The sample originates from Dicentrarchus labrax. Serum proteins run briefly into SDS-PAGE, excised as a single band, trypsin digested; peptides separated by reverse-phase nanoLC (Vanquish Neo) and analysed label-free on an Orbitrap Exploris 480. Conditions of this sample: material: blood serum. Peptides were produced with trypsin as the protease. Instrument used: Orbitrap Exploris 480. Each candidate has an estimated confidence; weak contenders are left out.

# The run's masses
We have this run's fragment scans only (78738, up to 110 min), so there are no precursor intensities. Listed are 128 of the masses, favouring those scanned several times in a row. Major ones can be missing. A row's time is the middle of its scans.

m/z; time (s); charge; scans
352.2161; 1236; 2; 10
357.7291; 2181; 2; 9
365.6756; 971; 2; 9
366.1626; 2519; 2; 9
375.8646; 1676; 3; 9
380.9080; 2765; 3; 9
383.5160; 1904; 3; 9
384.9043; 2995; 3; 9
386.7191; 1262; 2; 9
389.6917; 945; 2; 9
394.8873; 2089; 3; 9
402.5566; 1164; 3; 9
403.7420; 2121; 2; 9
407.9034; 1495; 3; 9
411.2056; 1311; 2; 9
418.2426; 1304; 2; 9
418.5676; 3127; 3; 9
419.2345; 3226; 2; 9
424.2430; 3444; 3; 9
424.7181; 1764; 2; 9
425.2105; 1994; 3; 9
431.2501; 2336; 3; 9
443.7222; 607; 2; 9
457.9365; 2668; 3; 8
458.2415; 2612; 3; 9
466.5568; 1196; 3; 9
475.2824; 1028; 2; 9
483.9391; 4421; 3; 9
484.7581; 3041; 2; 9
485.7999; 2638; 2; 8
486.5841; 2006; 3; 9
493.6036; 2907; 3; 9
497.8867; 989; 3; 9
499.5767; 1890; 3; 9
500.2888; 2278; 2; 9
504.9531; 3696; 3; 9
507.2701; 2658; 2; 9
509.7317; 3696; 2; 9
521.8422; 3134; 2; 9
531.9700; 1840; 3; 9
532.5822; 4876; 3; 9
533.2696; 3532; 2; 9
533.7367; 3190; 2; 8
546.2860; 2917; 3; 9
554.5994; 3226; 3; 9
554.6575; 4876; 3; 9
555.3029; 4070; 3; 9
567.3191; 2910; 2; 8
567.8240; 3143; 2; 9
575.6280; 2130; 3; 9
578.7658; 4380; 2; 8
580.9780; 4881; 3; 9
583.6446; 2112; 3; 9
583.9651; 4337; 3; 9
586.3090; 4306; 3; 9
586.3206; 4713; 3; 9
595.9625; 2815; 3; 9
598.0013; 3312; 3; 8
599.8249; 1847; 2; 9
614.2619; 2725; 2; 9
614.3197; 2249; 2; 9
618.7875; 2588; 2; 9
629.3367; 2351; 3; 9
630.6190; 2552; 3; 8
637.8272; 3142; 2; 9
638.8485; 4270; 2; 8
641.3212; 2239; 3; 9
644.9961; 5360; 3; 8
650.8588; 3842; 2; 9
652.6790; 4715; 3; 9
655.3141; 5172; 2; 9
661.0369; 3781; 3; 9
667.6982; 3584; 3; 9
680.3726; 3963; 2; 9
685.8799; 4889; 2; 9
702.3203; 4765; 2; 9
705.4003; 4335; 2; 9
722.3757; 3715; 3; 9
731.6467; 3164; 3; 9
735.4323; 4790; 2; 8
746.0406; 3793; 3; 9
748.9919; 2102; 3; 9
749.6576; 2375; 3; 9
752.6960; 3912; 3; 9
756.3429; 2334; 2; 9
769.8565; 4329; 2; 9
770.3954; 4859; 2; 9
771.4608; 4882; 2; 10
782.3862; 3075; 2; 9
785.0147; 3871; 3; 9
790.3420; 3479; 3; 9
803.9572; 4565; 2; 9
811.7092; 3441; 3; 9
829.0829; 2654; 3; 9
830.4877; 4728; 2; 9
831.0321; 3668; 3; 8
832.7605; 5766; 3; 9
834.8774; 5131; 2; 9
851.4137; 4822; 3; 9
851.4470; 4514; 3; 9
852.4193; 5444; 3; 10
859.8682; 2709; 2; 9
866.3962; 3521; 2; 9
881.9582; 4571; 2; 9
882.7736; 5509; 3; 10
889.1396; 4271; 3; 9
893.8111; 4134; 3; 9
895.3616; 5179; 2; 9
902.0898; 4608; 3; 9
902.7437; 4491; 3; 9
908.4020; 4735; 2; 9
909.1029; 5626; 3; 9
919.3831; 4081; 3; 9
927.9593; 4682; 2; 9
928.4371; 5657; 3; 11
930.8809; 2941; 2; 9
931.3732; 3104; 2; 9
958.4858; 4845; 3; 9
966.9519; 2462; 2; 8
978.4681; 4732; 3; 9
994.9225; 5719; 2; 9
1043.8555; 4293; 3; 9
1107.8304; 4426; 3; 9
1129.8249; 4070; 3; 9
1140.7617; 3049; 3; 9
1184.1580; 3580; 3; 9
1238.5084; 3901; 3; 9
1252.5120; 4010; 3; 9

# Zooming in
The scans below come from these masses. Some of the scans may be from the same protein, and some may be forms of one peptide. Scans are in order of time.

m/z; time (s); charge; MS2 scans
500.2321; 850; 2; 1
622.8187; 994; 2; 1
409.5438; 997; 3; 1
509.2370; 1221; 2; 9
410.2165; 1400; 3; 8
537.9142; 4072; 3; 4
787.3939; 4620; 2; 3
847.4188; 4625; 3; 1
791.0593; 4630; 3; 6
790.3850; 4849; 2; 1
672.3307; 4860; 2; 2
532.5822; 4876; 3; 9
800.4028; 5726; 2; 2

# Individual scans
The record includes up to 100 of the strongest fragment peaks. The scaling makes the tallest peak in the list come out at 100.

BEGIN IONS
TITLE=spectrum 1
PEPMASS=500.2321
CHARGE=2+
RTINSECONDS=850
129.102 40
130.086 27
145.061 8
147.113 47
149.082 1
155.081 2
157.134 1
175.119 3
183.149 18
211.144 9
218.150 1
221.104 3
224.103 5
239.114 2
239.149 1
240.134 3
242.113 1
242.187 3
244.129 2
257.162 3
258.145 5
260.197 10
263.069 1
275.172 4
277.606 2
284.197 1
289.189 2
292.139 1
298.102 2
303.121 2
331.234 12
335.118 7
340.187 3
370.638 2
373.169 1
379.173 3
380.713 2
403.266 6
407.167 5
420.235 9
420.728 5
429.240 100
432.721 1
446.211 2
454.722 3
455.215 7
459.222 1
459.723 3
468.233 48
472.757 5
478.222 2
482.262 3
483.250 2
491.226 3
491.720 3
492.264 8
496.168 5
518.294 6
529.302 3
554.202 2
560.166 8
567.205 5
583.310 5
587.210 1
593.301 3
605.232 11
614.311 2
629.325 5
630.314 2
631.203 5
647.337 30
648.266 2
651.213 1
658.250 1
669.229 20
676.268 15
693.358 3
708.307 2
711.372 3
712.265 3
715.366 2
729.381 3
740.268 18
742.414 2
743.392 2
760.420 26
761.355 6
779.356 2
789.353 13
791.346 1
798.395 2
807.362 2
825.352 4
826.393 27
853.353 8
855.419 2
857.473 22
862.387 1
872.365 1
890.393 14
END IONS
Candidate: HTAD[-18.0106]M[+15.9949]DALK
Reliability: 75%
Alternatives: HT[-18.0106]ADM[+15.9949]DALK (confidence 10%)
Too few site-determining ions to place the modification firmly.
Protein: Apolipoprotein A-I (LOC127362115, A0A8P4GDQ8)
Marked peaks, taking the likeliest candidate:
| m/z | ion |
|---|---|
| 129.102 | y1-H2O |
| 130.086 | y1-NH3 |
| 147.113 | y1 |
| 221.104 | b2-H2O |
| 239.114 | b2 |
| 242.187 | y2-H2O |
| 260.197 | y2 |
| 277.606 | b5++ |
| 292.139 | b3-H2O |
| 331.234 | y3 |
| 335.118 | b6++ |
| 370.638 | b7++ |
| 379.173 | a4 |
| 407.167 | b4 |
| 468.233 | parent-CH4SO++ |
| 491.226 | parent-H2O++ |
| 491.720 | parent-NH3++ |
| 529.302 | y5-CH4SO |
| 554.202 | b5 |
| 593.301 | y5 |
| 605.232 | b6-CH4SO |
| 651.213 | b6-H2O |
| 669.229 | b6 |
| 676.268 | b7-CH4SO |
| 740.268 | b7 |
| 761.355 | y7 |
| 789.353 | b8-CH4SO |
| 798.395 | y8-CH4SO |
| 825.352 | a8 |
| 853.353 | b8 |

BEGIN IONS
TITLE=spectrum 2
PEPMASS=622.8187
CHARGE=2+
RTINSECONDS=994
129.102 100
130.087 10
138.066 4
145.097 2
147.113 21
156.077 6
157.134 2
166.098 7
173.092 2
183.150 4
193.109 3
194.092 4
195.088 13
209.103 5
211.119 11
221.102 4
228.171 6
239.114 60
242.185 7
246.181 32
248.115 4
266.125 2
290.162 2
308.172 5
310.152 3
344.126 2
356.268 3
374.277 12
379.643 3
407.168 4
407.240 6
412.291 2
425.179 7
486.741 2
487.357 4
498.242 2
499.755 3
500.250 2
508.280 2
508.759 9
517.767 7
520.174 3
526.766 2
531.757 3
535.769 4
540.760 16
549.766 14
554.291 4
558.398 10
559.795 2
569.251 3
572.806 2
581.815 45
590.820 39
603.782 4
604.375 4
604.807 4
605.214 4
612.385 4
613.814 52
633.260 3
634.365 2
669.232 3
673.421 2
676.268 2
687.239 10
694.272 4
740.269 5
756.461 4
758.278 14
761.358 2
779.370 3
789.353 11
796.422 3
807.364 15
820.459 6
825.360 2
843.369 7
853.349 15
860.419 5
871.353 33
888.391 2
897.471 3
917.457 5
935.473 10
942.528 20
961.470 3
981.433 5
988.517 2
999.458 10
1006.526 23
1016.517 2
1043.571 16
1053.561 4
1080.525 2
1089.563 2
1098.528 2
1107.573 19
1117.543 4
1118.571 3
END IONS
Candidate: HTADM[+15.9949]DALKVK
Reliability: 99%
Alternatives: none close
Protein: Apolipoprotein A-I (LOC127362115, A0A8P4GDQ8)
Marked peaks:
| m/z | ion |
|---|---|
| 129.102 | y1-H2O |
| 130.087 | y1-NH3 |
| 145.097 | int. TA-CO |
| 147.113 | y1 |
| 173.092 | int. TA |
| 211.119 | a2 |
| 221.102 | b2-H2O |
| 228.171 | y2-H2O |
| 239.114 | b2 |
| 242.185 | int. LK |
| 246.181 | y2 |
| 310.152 | b3 |
| 344.126 | b6++ |
| 356.268 | y3-H2O |
| 374.277 | y3 |
| 379.643 | b7++ |
| 407.168 | b4-H2O |
| 412.291 | int. ALKV |
| 425.179 | b4 |
| 487.357 | y4 |
| 540.760 | b10-H2O++ |
| 549.766 | b10++ |
| 554.291 | y10++ |
| 558.398 | y5 |
| 590.820 | parent-CH4SO++ |
| 613.814 | parent-H2O++ |
| 669.232 | b6-H2O |
| 673.421 | y6 |
| 687.239 | b6 |
| 740.269 | b7-H2O |
| 756.461 | y7-CH4SO |
| 758.278 | b7 |
| 807.364 | b8-CH4SO |
| 820.459 | y7 |
| 843.369 | a8 |
| 853.349 | b8-H2O |
| 871.353 | b8 |
| 942.528 | y9-CH4SO |
| 988.517 | y9-H2O |
| 999.458 | b9 |
| 1006.526 | y9 |
| 1043.571 | y10-CH4SO |
| 1080.525 | b10-H2O |
| 1089.563 | y10-H2O |
| 1098.528 | b10 |
| 1107.573 | y10 |

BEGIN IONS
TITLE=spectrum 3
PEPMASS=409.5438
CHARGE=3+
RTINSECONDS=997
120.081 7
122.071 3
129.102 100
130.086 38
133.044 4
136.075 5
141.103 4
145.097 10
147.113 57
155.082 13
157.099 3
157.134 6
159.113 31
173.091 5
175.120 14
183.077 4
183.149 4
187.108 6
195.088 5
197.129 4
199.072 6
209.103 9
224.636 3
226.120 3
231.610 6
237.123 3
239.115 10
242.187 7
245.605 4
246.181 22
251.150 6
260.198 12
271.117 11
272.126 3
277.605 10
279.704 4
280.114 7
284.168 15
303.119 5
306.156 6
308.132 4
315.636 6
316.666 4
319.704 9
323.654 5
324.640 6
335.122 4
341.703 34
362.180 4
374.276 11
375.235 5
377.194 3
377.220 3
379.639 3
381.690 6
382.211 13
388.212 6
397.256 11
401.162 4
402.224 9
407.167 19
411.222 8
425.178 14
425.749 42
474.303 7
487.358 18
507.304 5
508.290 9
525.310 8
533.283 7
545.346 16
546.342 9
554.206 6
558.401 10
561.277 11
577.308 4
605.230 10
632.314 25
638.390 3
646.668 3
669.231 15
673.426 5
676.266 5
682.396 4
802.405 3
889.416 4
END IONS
Compared with scan 2, this peptide measures about 18.01 Da lighter. The peaks in common include scan 2's b2, y1, y2, y3, y4, y5 and y6. Moved by the same mass, divided by the ion's charge: scan 2's b4 to 407.167, b6 to 669.231, b6++ to 335.122.
Candidate: HTAD[-18.0106]M[+15.9949]DALKVK
Reliability: 75%
Alternatives: HTADM[+15.9949]D[-18.0106]ALKVK (confidence 10%)
Too few site-determining ions to place the modification firmly.
Protein: Apolipoprotein A-I (LOC127362115, A0A8P4GDQ8)
Marked peaks, taking the likeliest candidate:
| m/z | ion |
|---|---|
| 129.102 | y1-H2O |
| 130.086 | y1-NH3 |
| 147.113 | y1 |
| 239.115 | b2 |
| 246.181 | y2 |
| 277.605 | b5++ |
| 279.704 | y5++ |
| 335.122 | b6++ |
| 374.276 | y3 |
| 388.212 | parent-CH4SO+++ |
| 402.224 | y7-NH3++ |
| 407.167 | b4 |
| 487.358 | y4 |
| 554.206 | b5 |
| 558.401 | y5 |
| 605.230 | b6-CH4SO |
| 669.231 | b6 |
| 673.426 | y6 |
| 676.266 | b7-CH4SO |

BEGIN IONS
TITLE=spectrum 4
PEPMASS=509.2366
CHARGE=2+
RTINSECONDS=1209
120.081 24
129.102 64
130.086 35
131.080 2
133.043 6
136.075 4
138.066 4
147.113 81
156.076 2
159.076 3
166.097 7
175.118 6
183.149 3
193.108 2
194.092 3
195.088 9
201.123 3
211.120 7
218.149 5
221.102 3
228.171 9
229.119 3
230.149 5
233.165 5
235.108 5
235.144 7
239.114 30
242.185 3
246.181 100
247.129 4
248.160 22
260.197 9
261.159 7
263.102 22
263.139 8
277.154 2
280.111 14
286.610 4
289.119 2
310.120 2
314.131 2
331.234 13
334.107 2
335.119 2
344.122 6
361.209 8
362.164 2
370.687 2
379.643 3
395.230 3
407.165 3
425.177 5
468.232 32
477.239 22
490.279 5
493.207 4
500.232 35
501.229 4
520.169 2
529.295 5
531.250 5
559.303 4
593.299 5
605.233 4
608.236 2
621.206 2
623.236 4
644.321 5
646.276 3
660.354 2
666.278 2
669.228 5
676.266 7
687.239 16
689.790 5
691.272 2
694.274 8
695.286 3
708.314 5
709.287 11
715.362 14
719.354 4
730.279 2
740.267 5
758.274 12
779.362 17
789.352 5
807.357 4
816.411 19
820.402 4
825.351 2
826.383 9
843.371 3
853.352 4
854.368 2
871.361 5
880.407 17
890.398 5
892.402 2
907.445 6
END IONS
Against scan 2, this peptide measures about 227.16 Da lighter. The peaks in common include that scan's b2, b4, b6, b6++, b7, b7++, b8 and y1. Shifted by that mass: scan 2's y4 to 260.197 (y2 here), y5 to 331.234 (y3 here), y7 to 593.299 (y5 here), y9 to 779.362 (y7 here), y10 to 880.407 (y8 here).
Candidate: HTADM[+15.9949]DALK
Reliability: 99%
Alternatives: none close
Protein: Apolipoprotein A-I (LOC127362115, A0A8P4GDQ8)
Marked peaks:
| m/z | ion |
|---|---|
| 129.102 | y1-H2O |
| 130.086 | y1-NH3 |
| 147.113 | y1 |
| 211.120 | a2 |
| 221.102 | b2-H2O |
| 239.114 | b2 |
| 242.185 | y2-H2O |
| 260.197 | y2 |
| 286.610 | b5++ |
| 331.234 | y3 |
| 334.107 | int. ADM[+15.9949] |
| 335.119 | b6-H2O++ |
| 344.122 | b6++ |
| 379.643 | b7++ |
| 407.165 | b4-H2O |
| 425.177 | b4 |
| 477.239 | parent-CH4SO++ |
| 500.232 | parent-H2O++ |
| 529.295 | y5-CH4SO |
| 593.299 | y5 |
| 644.321 | y6-CH4SO |
| 669.228 | b6-H2O |
| 687.239 | b6 |
| 694.274 | b7-CH4SO |
| 715.362 | y7-CH4SO |
| 730.279 | a7 |
| 740.267 | b7-H2O |
| 758.274 | b7 |
| 779.362 | y7 |
| 807.357 | b8-CH4SO |
| 816.411 | y8-CH4SO |
| 843.371 | a8 |
| 853.352 | b8-H2O |
| 871.361 | b8 |
| 880.407 | y8 |

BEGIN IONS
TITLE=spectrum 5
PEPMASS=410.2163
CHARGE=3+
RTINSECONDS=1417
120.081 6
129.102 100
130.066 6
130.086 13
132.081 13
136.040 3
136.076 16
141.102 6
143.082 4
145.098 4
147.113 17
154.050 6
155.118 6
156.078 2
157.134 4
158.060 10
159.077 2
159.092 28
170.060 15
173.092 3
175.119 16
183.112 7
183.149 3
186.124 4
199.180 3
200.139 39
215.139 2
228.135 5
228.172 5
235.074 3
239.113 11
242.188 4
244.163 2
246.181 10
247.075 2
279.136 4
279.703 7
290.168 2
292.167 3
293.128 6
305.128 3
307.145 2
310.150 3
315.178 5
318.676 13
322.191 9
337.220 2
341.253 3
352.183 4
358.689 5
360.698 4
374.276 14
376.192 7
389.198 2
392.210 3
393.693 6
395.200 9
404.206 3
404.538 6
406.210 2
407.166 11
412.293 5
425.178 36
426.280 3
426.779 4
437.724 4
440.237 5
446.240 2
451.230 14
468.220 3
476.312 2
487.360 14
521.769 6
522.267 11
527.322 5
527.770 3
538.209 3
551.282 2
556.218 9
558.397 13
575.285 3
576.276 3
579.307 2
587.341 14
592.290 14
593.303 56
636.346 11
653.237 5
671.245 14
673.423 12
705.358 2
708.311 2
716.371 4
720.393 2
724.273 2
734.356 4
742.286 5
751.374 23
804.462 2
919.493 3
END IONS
Relative to scan 2, the neutral mass is about 16.00 Da lighter. Shared peaks include scan 2's b3, b4, y1, y2, y3, y4, y5 and y6. Shifted by that mass: scan 2's b6 to 671.245, b7 to 742.286, y7 to 804.462.
Candidate: HTADMDALKVK
Reliability: 99%
Alternatives: none close
Protein: Apolipoprotein A-I (LOC127362115, A0A8P4GDQ8)
Marked peaks:
| m/z | ion |
|---|---|
| 129.102 | y1-H2O |
| 130.086 | y1-NH3 |
| 147.113 | y1 |
| 228.172 | y2-H2O |
| 239.113 | b2 |
| 246.181 | y2 |
| 279.703 | y5++ |
| 310.150 | b3 |
| 337.220 | y6++ |
| 341.253 | int. LKV |
| 374.276 | y3 |
| 404.538 | parent-NH3+++ |
| 407.166 | b4-H2O |
| 412.293 | int. ALKV |
| 425.178 | b4 |
| 487.360 | y4 |
| 538.209 | b5-H2O |
| 556.218 | b5 |
| 558.397 | y5 |
| 653.237 | b6-H2O |
| 671.245 | b6 |
| 673.423 | y6 |
| 724.273 | b7-H2O |
| 742.286 | b7 |
| 804.462 | y7 |
| 919.493 | y8 |

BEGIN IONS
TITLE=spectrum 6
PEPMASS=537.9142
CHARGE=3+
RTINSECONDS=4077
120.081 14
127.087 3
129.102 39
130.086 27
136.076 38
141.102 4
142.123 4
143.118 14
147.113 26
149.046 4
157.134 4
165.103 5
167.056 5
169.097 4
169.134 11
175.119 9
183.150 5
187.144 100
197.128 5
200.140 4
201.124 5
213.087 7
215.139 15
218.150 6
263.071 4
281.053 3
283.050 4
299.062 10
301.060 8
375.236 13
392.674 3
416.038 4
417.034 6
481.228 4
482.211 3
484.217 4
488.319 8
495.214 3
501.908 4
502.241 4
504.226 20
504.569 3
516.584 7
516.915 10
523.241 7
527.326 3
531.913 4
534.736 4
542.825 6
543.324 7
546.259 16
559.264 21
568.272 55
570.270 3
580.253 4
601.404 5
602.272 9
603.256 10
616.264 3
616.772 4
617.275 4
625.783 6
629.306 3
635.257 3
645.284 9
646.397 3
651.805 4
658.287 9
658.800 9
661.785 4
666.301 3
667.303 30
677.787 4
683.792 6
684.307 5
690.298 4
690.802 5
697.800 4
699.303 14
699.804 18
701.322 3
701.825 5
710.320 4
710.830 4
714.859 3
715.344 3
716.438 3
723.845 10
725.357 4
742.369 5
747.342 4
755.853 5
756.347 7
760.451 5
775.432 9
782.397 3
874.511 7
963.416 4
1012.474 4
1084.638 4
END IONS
Candidate: TLM[+15.9949]DPIITEYYAK and a calcium ion in place of two protons (+37.947 Da), position not fixed by the fragments
Reliability: 90%
Alternatives: none close
Protein: Apolipoprotein A-I (LOC127362115, A0A8P4GDQ8)
Marked peaks:
| m/z | ion |
|---|---|
| 129.102 | y1-H2O |
| 130.086 | y1-NH3 |
| 136.076 | Imm-Y |
| 147.113 | y1 |
| 187.144 | a2 |
| 197.128 | b2-H2O |
| 200.140 | y2-H2O |
| 201.124 | y2-NH3 |
| 215.139 | b2 |
| 218.150 | y2 |
| 495.214 | int. IITE[+37.9469] |
| 516.584 | parent-CH4SO+++ |
| 516.915 | parent-CH4SO+++ 13C |
| 531.913 | parent-H2O+++ |
| 559.264 | y9-H2O++ |
| 568.272 | y9++ |
| 617.275 | y10-NH3++ |
| 625.783 | y10++ |
| 667.303 | y11-CH4SO++ |
| 690.298 | y11-H2O++ |
| 690.802 | y11-H2O++ 13C |
| 699.303 | y11++ |
| 699.804 | y11++ 13C |

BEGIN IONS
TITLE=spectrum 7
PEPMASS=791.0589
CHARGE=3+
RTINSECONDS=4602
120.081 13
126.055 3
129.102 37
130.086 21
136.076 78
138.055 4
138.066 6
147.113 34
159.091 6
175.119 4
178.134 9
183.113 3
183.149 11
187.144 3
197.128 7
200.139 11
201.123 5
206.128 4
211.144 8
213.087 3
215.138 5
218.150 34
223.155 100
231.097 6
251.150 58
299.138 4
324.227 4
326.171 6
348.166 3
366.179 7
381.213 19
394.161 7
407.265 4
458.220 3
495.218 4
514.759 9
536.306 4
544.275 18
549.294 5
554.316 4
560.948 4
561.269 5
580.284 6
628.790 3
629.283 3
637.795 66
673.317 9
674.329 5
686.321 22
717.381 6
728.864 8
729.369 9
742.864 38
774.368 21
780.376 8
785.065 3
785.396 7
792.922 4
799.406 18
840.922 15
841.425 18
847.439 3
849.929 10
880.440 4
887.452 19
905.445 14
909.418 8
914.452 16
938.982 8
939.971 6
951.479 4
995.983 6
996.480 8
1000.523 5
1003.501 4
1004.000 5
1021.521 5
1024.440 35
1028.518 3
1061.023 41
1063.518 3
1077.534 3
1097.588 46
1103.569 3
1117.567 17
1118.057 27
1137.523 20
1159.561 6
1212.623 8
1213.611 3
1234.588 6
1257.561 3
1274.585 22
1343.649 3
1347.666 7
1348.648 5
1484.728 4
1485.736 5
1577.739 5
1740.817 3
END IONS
Candidate: HIDEYRTLMDPIITEYYAK
Reliability: 99%
Alternatives: none close
Protein: Apolipoprotein A-I (LOC127362115, A0A8P4GDQ8)
Marked peaks:
| m/z | ion |
|---|---|
| 129.102 | y1-H2O |
| 130.086 | y1-NH3 |
| 136.076 | Imm-Y |
| 147.113 | y1 |
| 183.149 | int. PI-CO |
| 187.144 | int. TL-CO |
| 197.128 | int. TL-H2O |
| 200.139 | y2-H2O |
| 201.123 | y2-NH3 |
| 211.144 | int. PI |
| 213.087 | int. DP |
| 215.138 | int. TL |
| 218.150 | y2 |
| 223.155 | a2 |
| 231.097 | int. TE |
| 251.150 | b2 |
| 324.227 | int. PII |
| 326.171 | int. DPI |
| 348.166 | b3-H2O |
| 366.179 | b3 |
| 381.213 | y3 |
| 394.161 | int. TEY |
| 458.220 | b7++ |
| 495.218 | b4 |
| 514.759 | b8++ |
| 544.275 | y4 |
| 549.294 | y9++ |
| 554.316 | int. PIITE |
| 580.284 | b9++ |
| 628.790 | b10-H2O++ |
| 629.283 | b10-NH3++ |
| 637.795 | b10++ |
| 673.317 | y5 |
| 686.321 | b11++ |
| 717.381 | int. PIITEY |
| 742.864 | b12++ |
| 774.368 | y6 |
| 785.065 | parent-H2O+++ |
| 785.396 | parent-H2O+++ 13C |
| 799.406 | b13++ |
| 840.922 | b14-H2O++ |
| 841.425 | b14-NH3++ |
| 849.929 | b14++ |
| 887.452 | y7 |
| 905.445 | b15-H2O++ |
| 914.452 | b15++ |
| 938.982 | y15++ |
| 995.983 | b16++ |
| 996.480 | b16++ 13C |
| 1000.523 | a8 |
| 1003.501 | y16++ |
| 1004.000 | y16++ 13C |
| 1028.518 | b8 |
| 1061.023 | y17++ |
| 1097.588 | y9 |
| 1117.567 | y18++ |
| 1159.561 | b9 |
| 1212.623 | y10 |
| 1257.561 | b10-NH3 |
| 1274.585 | b10 |
| 1343.649 | y11 |
| 1484.728 | b12 |
| 1485.736 | b12 13C |

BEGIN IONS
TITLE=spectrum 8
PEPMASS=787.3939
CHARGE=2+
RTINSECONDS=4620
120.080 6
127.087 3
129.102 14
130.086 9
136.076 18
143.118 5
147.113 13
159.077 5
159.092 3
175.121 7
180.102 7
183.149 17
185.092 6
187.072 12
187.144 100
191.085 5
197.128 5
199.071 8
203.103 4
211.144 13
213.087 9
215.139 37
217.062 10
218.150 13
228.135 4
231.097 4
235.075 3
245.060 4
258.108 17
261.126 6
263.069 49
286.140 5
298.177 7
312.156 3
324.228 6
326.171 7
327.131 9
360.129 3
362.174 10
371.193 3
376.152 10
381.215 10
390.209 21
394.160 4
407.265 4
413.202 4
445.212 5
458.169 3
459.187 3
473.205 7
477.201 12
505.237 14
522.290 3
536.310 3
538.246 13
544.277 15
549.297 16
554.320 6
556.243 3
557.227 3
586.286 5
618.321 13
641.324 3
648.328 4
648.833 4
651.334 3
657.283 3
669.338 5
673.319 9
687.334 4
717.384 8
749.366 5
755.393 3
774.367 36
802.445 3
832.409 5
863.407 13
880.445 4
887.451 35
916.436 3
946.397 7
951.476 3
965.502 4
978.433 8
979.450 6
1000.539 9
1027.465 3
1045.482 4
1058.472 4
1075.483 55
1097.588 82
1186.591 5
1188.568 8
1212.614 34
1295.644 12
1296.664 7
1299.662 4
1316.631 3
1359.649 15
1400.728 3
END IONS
Against scan 6, this peptide measures about 37.95 Da lighter. Shared peaks include scan 6's b2, y1 and y2. Shifted by that mass, divided by the ion's charge: that scan's y9++ to 549.297.
Candidate: TLM[+15.9949]DPIITEYYAK
Reliability: 99%
Alternatives: none close
Protein: Apolipoprotein A-I (LOC127362115, A0A8P4GDQ8)
Marked peaks:
| m/z | ion |
|---|---|
| 129.102 | y1-H2O |
| 130.086 | y1-NH3 |
| 136.076 | Imm-Y |
| 147.113 | y1 |
| 183.149 | int. PI-CO |
| 185.092 | int. DP-CO |
| 187.144 | a2 |
| 197.128 | b2-H2O |
| 203.103 | int. TE-CO |
| 211.144 | int. PI |
| 213.087 | int. DP |
| 215.139 | b2 |
| 218.150 | y2 |
| 231.097 | int. TE |
| 235.075 | int. M[+15.9949]D-CO |
| 261.126 | int. LM[+15.9949] |
| 263.069 | int. M[+15.9949]D |
| 298.177 | b3-CH4SO |
| 324.228 | int. PII |
| 326.171 | int. DPI |
| 362.174 | b3 |
| 376.152 | int. LM[+15.9949]D |
| 381.215 | y3 |
| 394.160 | int. TEY |
| 413.202 | b4-CH4SO |
| 459.187 | b4-H2O |
| 473.205 | int. LM[+15.9949]DP |
| 477.201 | b4 |
| 544.277 | y4 |
| 549.297 | y9++ |
| 554.320 | int. PIITE |
| 556.243 | b5-H2O |
| 557.227 | int. TEYY |
| 673.319 | y5 |
| 687.334 | b6 |
| 717.384 | int. PIITEY |
| 755.393 | parent-CH4SO++ |
| 774.367 | y6 |
| 887.451 | y7 |
| 1000.539 | y8 |
| 1097.588 | y9 |
| 1212.614 | y10 |
| 1295.644 | y11-CH4SO |
| 1359.649 | y11 |

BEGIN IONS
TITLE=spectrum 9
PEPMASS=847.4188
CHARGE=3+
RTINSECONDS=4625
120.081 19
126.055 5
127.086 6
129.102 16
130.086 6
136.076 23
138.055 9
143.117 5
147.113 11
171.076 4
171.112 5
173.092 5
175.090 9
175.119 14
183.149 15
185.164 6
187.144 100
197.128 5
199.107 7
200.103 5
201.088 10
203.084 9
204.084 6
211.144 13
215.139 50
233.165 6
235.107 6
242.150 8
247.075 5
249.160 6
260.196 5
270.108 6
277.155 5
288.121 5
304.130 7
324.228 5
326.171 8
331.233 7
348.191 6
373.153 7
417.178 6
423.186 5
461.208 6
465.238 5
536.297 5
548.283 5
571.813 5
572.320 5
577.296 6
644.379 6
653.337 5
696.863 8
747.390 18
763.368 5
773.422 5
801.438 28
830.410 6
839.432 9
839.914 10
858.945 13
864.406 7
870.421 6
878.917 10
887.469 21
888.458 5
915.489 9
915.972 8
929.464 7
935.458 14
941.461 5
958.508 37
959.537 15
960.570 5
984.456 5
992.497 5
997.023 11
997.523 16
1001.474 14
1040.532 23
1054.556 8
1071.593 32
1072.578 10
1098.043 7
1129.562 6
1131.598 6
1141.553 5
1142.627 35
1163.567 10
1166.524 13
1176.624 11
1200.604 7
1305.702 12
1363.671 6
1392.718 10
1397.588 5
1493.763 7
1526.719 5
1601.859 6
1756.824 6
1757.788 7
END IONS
Compared with scan 4, this peptide measures about 1522.78 Da heavier. Recurring here: that scan's y1, y2 and y3.
Candidate: TLMDPIITEYYAKHTADMDALK
Reliability: 99%
Alternatives: none close
Protein: Apolipoprotein A-I (LOC127362115, A0A8P4GDQ8)
Marked peaks:
| m/z | ion |
|---|---|
| 129.102 | y1-H2O |
| 130.086 | y1-NH3 |
| 136.076 | Imm-Y |
| 147.113 | y1 |
| 187.144 | a2 |
| 197.128 | b2-H2O |
| 215.139 | b2 |
| 260.196 | y2 |
| 270.108 | int. TAD-H2O |
| 288.121 | int. TAD |
| 324.228 | int. PII |
| 326.171 | int. DPI |
| 331.233 | y3 |
| 461.208 | b4 |
| 577.296 | y5 |
| 653.337 | b6-H2O |
| 763.368 | y7 |
| 830.410 | b14-NH3++ |
| 864.406 | y8 |
| 878.917 | y15++ |
| 935.458 | y16++ |
| 984.456 | y9-NH3 |
| 1001.474 | y9 |
| 1040.532 | y18++ |
| 1098.043 | y19++ |
| 1129.562 | y10 |
| 1163.567 | y20++ |
| 1200.604 | y11 |
| 1363.671 | y12 |
| 1526.719 | y13 |
| 1756.824 | y15 |

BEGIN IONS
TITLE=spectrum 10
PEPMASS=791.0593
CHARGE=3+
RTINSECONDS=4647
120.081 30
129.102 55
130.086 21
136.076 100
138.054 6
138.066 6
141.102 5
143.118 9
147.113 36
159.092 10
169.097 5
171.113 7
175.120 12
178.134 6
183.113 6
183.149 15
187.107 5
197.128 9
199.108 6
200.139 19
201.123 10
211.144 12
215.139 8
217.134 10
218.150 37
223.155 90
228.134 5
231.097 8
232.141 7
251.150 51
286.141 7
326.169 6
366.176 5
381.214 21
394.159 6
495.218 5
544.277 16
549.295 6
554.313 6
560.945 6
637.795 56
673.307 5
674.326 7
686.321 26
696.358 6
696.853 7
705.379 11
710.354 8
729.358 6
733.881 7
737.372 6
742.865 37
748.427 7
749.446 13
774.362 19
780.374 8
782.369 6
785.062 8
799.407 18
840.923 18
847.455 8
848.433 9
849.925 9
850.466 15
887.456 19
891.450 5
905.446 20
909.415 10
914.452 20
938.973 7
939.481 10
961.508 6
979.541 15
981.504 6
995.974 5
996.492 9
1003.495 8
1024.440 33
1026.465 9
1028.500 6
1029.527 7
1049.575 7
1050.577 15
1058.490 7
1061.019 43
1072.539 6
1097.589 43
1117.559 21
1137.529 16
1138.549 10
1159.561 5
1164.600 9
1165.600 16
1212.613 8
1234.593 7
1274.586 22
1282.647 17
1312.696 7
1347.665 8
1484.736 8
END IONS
Same precursor as scan 7. Recurring here: scan 7's y7, y9, y9++, y10, y15++, y16++, y17++ and y18++.
Candidate: HIDEYRTLMDPIITEYYAK
Reliability: 99%
Alternatives: none close
Protein: Apolipoprotein A-I (LOC127362115, A0A8P4GDQ8)
Marked peaks:
| m/z | ion |
|---|---|
| 129.102 | y1-H2O |
| 130.086 | y1-NH3 |
| 136.076 | Imm-Y |
| 147.113 | y1 |
| 183.149 | int. PI-CO |
| 197.128 | int. TL-H2O |
| 200.139 | y2-H2O |
| 201.123 | y2-NH3 |
| 211.144 | int. PI |
| 215.139 | int. TL |
| 218.150 | y2 |
| 223.155 | a2 |
| 231.097 | int. TE |
| 251.150 | b2 |
| 326.169 | int. DPI |
| 366.176 | b3 |
| 381.214 | y3 |
| 394.159 | int. TEY |
| 495.218 | b4 |
| 544.277 | y4 |
| 549.295 | y9++ |
| 637.795 | b10++ |
| 673.307 | y5 |
| 686.321 | b11++ |
| 742.865 | b12++ |
| 774.362 | y6 |
| 785.062 | parent-H2O+++ |
| 799.407 | b13++ |
| 840.923 | b14-H2O++ |
| 848.433 | y14-H2O++ |
| 849.925 | b14++ |
| 887.456 | y7 |
| 905.446 | b15-H2O++ |
| 914.452 | b15++ |
| 938.973 | y15++ |
| 939.481 | y15++ 13C |
| 995.974 | b16++ |
| 1003.495 | y16++ |
| 1028.500 | b8 |
| 1061.019 | y17++ |
| 1097.589 | y9 |
| 1117.559 | y18++ |
| 1159.561 | b9 |
| 1212.613 | y10 |
| 1274.586 | b10 |
| 1484.736 | b12 |

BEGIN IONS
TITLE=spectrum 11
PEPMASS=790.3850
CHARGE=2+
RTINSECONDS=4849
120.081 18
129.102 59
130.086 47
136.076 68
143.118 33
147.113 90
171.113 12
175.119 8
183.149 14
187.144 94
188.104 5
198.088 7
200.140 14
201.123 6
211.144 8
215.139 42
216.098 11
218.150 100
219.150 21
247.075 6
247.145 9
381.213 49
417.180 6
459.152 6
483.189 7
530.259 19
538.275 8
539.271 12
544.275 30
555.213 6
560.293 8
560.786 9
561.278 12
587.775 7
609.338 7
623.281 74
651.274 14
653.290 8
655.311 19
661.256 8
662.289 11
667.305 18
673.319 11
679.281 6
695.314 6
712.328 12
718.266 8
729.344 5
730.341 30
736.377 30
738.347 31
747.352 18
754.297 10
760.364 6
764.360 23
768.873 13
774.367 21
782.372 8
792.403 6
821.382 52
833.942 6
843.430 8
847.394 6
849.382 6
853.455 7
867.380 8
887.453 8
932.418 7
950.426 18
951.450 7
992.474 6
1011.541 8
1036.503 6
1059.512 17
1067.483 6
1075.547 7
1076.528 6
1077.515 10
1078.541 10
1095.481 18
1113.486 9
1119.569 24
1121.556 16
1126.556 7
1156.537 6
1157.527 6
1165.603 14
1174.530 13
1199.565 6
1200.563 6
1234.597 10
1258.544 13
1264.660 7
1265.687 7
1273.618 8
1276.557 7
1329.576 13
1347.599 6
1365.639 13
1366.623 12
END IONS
Compared with scan 8, this peptide measures about 5.98 Da heavier. Shared peaks include that scan's b2, y1, y2, y3, y4, y5, y6 and y7. Shifted by that mass: that scan's b4 to 483.189, y11 to 1365.639.
Candidate: TLMDPIITEYYAK plus a sodium ion in place of a proton (+21.982 Da), site not determined
Reliability: 90%
Alternatives: none close
Protein: Apolipoprotein A-I (LOC127362115, A0A8P4GDQ8)
Marked peaks:
| m/z | ion |
|---|---|
| 129.102 | y1-H2O |
| 130.086 | y1-NH3 |
| 136.076 | Imm-Y |
| 147.113 | y1 |
| 187.144 | a2 |
| 200.140 | y2-H2O |
| 201.123 | y2-NH3 |
| 215.139 | b2 |
| 218.150 | y2 |
| 381.213 | y3 |
| 483.189 | b4 |
| 544.275 | y4 |
| 655.311 | y5-H2O |
| 673.319 | y5 |
| 774.367 | y6 |
| 887.453 | y7 |
| 1036.503 | b9 |
| 1199.565 | b10 |
| 1200.563 | b10 13C |
| 1234.597 | y10 |
| 1365.639 | y11 |

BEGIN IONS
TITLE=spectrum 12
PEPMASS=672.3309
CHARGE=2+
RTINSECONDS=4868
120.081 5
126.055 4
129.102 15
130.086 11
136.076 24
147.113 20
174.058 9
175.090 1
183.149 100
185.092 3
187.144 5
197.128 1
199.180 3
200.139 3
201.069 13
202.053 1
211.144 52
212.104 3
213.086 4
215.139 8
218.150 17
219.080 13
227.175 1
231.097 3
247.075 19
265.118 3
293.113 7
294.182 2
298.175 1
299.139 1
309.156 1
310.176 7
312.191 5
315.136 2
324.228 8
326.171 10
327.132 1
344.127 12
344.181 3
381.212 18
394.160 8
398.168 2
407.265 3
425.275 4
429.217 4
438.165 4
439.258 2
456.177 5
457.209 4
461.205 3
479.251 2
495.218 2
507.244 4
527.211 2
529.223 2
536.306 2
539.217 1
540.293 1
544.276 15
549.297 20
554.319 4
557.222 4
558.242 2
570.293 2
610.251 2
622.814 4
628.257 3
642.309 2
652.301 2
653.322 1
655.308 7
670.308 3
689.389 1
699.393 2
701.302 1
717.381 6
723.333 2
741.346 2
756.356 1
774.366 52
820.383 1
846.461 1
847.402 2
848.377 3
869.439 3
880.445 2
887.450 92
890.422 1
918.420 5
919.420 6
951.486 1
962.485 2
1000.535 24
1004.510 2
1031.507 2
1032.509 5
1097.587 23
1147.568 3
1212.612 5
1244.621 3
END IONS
Relative to scan 7, the neutral mass is about 1027.51 Da lighter. The peaks in common include that scan's y2, y3, y4, y6, y7, y9, y9++ and y10. Shifted by that mass: that scan's b10 to 247.075 (b2 here), b12 to 457.209 (b4 here).
Candidate: MDPIITEYYAK
Reliability: 99%
Alternatives: none close
Protein: Apolipoprotein A-I (LOC127362115, A0A8P4GDQ8)
Marked peaks:
| m/z | ion |
|---|---|
| 129.102 | y1-H2O |
| 130.086 | y1-NH3 |
| 136.076 | Imm-Y |
| 147.113 | y1 |
| 183.149 | int. PI-CO |
| 185.092 | int. DP-CO |
| 187.144 | int. IT-CO |
| 197.128 | int. IT-H2O |
| 199.180 | int. II-CO |
| 200.139 | y2-H2O |
| 211.144 | int. PI |
| 213.086 | int. DP |
| 215.139 | int. IT |
| 218.150 | y2 |
| 219.080 | a2 |
| 227.175 | int. II |
| 231.097 | int. TE |
| 247.075 | b2 |
| 265.118 | int. EY-CO |
| 293.113 | int. EY |
| 299.139 | int. YY-CO |
| 324.228 | int. PII |
| 326.171 | int. DPI |
| 327.132 | int. YY |
| 344.127 | b3 |
| 344.181 | int. ITE |
| 381.212 | y3 |
| 394.160 | int. TEY |
| 398.168 | int. YYA |
| 425.275 | int. PIIT |
| 429.217 | a4 |
| 438.165 | int. EYY-H2O |
| 439.258 | int. DPII |
| 456.177 | int. EYY |
| 457.209 | b4 |
| 507.244 | int. ITEY |
| 527.211 | int. EYYA |
| 540.293 | y9-H2O++ |
| 544.276 | y4 |
| 549.297 | y9++ |
| 554.319 | int. PIITE |
| 557.222 | int. TEYY |
| 570.293 | b5 |
| 655.308 | y5-H2O |
| 717.381 | int. PIITEY |
| 756.356 | y6-H2O |
| 774.366 | y6 |
| 869.439 | y7-H2O |
| 887.450 | y7 |
| 1000.535 | y8 |
| 1097.587 | y9 |
| 1212.612 | y10 |

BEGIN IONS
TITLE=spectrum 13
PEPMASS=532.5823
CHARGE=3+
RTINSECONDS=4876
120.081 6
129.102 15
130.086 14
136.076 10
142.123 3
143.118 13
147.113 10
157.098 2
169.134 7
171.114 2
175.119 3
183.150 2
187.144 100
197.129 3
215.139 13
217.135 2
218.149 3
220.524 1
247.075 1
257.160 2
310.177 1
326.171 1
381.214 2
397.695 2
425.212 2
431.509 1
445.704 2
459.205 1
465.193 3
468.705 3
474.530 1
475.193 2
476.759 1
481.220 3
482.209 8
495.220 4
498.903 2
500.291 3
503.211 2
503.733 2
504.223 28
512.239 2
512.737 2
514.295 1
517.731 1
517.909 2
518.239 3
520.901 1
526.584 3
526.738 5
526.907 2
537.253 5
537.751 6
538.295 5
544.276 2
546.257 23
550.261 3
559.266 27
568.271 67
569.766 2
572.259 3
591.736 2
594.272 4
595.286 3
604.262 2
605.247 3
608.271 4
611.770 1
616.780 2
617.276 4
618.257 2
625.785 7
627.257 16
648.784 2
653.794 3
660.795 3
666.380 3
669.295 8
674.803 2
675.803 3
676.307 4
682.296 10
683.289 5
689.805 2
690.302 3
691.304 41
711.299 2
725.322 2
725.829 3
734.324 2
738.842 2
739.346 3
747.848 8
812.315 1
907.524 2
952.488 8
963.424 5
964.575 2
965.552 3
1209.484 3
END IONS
Compared with scan 6, this peptide measures about 16.00 Da lighter. Recurring here: that scan's b2, y1, y2, y9++ and y10++. Moved by the same mass, divided by the ion's charge: that scan's y11++ to 691.304.
Candidate: TLMDPIITEYYAK and a calcium ion in place of two protons (+37.947 Da), position not fixed by the fragments
Reliability: 90%
Alternatives: none close
Protein: Apolipoprotein A-I (LOC127362115, A0A8P4GDQ8)
Marked peaks:
| m/z | ion |
|---|---|
| 129.102 | y1-H2O |
| 130.086 | y1-NH3 |
| 136.076 | Imm-Y |
| 147.113 | y1 |
| 187.144 | a2 |
| 197.129 | b2-H2O |
| 215.139 | b2 |
| 218.149 | y2 |
| 247.075 | int. MD |
| 326.171 | int. DPI |
| 381.214 | y3 |
| 498.903 | y12+++ |
| 526.584 | parent-H2O+++ |
| 526.907 | parent-NH3+++ |
| 544.276 | y4 |
| 559.266 | y9-H2O++ |
| 568.271 | y9++ |
| 616.780 | y10-H2O++ |
| 617.276 | y10-NH3++ |
| 625.785 | y10++ |
| 682.296 | y11-H2O++ |
| 691.304 | y11++ |
| 738.842 | y12-H2O++ |
| 739.346 | y12-H2O++ 13C |
| 747.848 | y12++ |
| 812.315 | y6 |

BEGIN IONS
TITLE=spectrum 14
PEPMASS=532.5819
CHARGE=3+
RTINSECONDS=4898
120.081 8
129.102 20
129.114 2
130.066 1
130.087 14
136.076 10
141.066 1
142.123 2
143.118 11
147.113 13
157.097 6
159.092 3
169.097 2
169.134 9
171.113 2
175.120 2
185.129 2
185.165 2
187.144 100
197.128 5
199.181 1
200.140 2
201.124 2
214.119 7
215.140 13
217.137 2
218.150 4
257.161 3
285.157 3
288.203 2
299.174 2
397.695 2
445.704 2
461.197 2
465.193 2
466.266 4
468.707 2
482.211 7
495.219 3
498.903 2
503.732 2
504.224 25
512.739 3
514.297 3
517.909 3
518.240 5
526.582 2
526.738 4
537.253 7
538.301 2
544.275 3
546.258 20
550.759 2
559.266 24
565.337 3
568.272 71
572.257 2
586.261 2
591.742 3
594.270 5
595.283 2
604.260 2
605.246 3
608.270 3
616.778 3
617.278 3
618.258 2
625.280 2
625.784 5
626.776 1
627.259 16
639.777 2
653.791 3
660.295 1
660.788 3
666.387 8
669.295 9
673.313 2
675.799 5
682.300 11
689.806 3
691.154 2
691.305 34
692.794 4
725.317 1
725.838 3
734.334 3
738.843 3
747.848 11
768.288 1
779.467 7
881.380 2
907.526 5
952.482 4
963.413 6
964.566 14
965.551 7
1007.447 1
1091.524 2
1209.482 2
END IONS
The same precursor as scan 13 and at about the same time. A modification may sit on another residue here, which would move the fragments between the two sites. Shared peaks include that scan's b2, y1, y2, y4, y10++, y11++, y12++ and y12+++.
Candidate: TLMDPIITEYYAK with a calcium ion in place of two protons (+37.947 Da); the site is not settled
Reliability: 90%
Alternatives: none close
Protein: Apolipoprotein A-I (LOC127362115, A0A8P4GDQ8)
Marked peaks:
| m/z | ion |
|---|---|
| 129.102 | y1-H2O |
| 130.087 | y1-NH3 |
| 136.076 | Imm-Y |
| 147.113 | y1 |
| 187.144 | a2 |
| 197.128 | b2-H2O |
| 200.140 | y2-H2O |
| 201.124 | y2-NH3 |
| 215.140 | b2 |
| 218.150 | y2 |
| 498.903 | y12+++ |
| 526.582 | parent-H2O+++ |
| 544.275 | y4 |
| 616.778 | y10-H2O++ |
| 617.278 | y10-NH3++ |
| 625.784 | y10++ |
| 673.313 | y5 |
| 682.300 | y11-H2O++ |
| 691.305 | y11++ |
| 738.843 | y12-H2O++ |
| 747.848 | y12++ |

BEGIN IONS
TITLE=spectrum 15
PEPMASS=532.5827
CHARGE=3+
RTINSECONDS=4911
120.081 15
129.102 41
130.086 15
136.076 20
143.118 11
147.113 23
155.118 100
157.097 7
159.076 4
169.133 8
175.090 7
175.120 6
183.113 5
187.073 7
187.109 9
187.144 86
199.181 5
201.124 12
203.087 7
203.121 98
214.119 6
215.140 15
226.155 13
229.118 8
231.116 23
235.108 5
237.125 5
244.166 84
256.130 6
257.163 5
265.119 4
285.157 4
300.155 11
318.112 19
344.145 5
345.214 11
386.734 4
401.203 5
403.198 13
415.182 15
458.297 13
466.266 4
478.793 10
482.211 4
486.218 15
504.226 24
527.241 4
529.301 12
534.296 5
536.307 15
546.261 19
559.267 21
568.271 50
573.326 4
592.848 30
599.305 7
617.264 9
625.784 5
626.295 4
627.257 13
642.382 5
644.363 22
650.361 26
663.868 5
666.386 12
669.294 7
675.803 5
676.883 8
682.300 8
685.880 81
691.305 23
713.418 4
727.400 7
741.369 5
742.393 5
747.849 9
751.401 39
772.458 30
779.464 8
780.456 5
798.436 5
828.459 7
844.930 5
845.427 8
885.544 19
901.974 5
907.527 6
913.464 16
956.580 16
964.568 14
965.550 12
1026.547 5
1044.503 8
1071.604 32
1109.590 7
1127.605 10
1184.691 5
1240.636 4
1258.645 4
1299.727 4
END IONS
Candidate: TLMDPIITEYYAK and a calcium ion in place of two protons (+37.947 Da), position not fixed by the fragments
Reliability: 40%
Alternatives: none close
Protein: Apolipoprotein A-I (LOC127362115, A0A8P4GDQ8), if the peptide is right
Marked peaks:
| m/z | ion |
|---|---|
| 129.102 | y1-H2O |
| 130.086 | y1-NH3 |
| 136.076 | Imm-Y |
| 147.113 | y1 |
| 187.144 | a2 |
| 201.124 | y2-NH3 |
| 215.140 | b2 |
| 559.267 | y9-H2O++ |
| 568.271 | y9++ |
| 625.784 | y10++ |
| 682.300 | y11-H2O++ |
| 691.305 | y11++ |
| 747.849 | y12++ |

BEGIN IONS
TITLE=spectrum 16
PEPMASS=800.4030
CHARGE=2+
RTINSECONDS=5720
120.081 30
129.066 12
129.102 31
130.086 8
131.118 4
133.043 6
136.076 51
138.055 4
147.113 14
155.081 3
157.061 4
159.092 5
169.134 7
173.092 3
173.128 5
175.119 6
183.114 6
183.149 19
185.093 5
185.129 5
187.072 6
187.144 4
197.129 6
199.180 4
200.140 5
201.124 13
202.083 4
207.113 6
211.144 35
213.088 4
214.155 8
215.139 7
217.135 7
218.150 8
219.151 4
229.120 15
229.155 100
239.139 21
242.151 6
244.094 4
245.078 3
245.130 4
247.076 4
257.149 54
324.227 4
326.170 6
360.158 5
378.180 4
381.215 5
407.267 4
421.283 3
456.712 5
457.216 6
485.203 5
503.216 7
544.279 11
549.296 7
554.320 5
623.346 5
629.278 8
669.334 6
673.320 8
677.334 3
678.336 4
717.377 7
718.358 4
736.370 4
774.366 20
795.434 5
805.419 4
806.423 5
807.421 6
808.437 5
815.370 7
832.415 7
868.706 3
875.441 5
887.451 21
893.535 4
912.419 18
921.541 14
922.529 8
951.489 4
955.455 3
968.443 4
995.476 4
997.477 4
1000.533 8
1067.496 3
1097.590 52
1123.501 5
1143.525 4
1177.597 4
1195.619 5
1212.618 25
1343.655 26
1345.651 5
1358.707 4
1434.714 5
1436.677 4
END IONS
Against scan 13, this peptide measures about 4.07 Da heavier. The peaks in common include scan 13's y1, y2, y3 and y4.
Candidate: [+42.0106]-TLMDPIITEYYAK
Reliability: 70%
Alternatives: none close
Protein: Apolipoprotein A-I (LOC127362115, A0A8P4GDQ8), if the peptide is right
Marked peaks:
| m/z | ion |
|---|---|
| 129.102 | y1-H2O |
| 130.086 | y1-NH3 |
| 136.076 | Imm-Y |
| 147.113 | y1 |
| 183.149 | int. PI-CO |
| 185.093 | int. DP-CO |
| 187.144 | int. IT-CO |
| 197.129 | int. IT-H2O |
| 200.140 | y2-H2O |
| 201.124 | y2-NH3 |
| 211.144 | int. PI |
| 213.088 | int. DP |
| 215.139 | int. IT |
| 217.135 | int. LM-CO |
| 218.150 | y2 |
| 229.155 | a2 |
| 239.139 | b2-H2O |
| 245.130 | int. LM |
| 247.076 | int. MD |
| 257.149 | b2 |
| 324.227 | int. PII |
| 326.170 | int. DPI |
| 360.158 | int. LMD |
| 381.215 | y3 |
| 485.203 | b4-H2O |
| 503.216 | b4 |
| 544.279 | y4 |
| 549.296 | y9++ |
| 554.320 | int. PIITE |
| 673.320 | y5 |
| 717.377 | int. PIITEY |
| 774.366 | y6 |
| 808.437 | b7-H2O |
| 887.451 | y7 |
| 1000.533 | y8 |
| 1097.590 | y9 |
| 1212.618 | y10 |
| 1343.655 | y11 |

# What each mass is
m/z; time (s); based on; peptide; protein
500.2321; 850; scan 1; HTAD[-18.0106]M[+15.9949]DALK (site uncertain); Apolipoprotein A-I (A0A8P4GDQ8)
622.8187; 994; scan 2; HTADM[+15.9949]DALKVK; Apolipoprotein A-I (A0A8P4GDQ8)
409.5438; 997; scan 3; HTAD[-18.0106]M[+15.9949]DALKVK (site uncertain); Apolipoprotein A-I (A0A8P4GDQ8)
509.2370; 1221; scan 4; HTADM[+15.9949]DALK; Apolipoprotein A-I (A0A8P4GDQ8)
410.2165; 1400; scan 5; HTADMDALKVK; Apolipoprotein A-I (A0A8P4GDQ8)
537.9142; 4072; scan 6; TLM[+15.9949]DPIITEYYAK + a calcium ion in place of two protons (+37.947 Da) (site open); Apolipoprotein A-I (A0A8P4GDQ8)
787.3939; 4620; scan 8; TLM[+15.9949]DPIITEYYAK; Apolipoprotein A-I (A0A8P4GDQ8)
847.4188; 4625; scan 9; TLMDPIITEYYAKHTADMDALK; Apolipoprotein A-I (A0A8P4GDQ8)
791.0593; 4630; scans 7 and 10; HIDEYRTLMDPIITEYYAK; Apolipoprotein A-I (A0A8P4GDQ8)
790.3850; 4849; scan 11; TLMDPIITEYYAK and a sodium ion in place of a proton (+21.982 Da), position not fixed by the fragments; Apolipoprotein A-I (A0A8P4GDQ8)
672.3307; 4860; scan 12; MDPIITEYYAK; Apolipoprotein A-I (A0A8P4GDQ8)
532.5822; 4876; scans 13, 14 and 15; TLMDPIITEYYAK, carrying a calcium ion in place of two protons (+37.947 Da) at an undetermined site; Apolipoprotein A-I (A0A8P4GDQ8)
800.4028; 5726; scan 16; [+42.0106]-TLMDPIITEYYAK (uncertain); Apolipoprotein A-I (A0A8P4GDQ8), if the peptide is right

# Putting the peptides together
- Scans 1, 2, 3, 4, 5, 6, 7, 8, 9, 10, 11, 12, 13 and 14: 6 peptides of Apolipoprotein A-I (LOC127362115, A0A8P4GDQ8). These scans cover residues 131-160 of its 263 residues. Scans 15 and 16 may belong here too.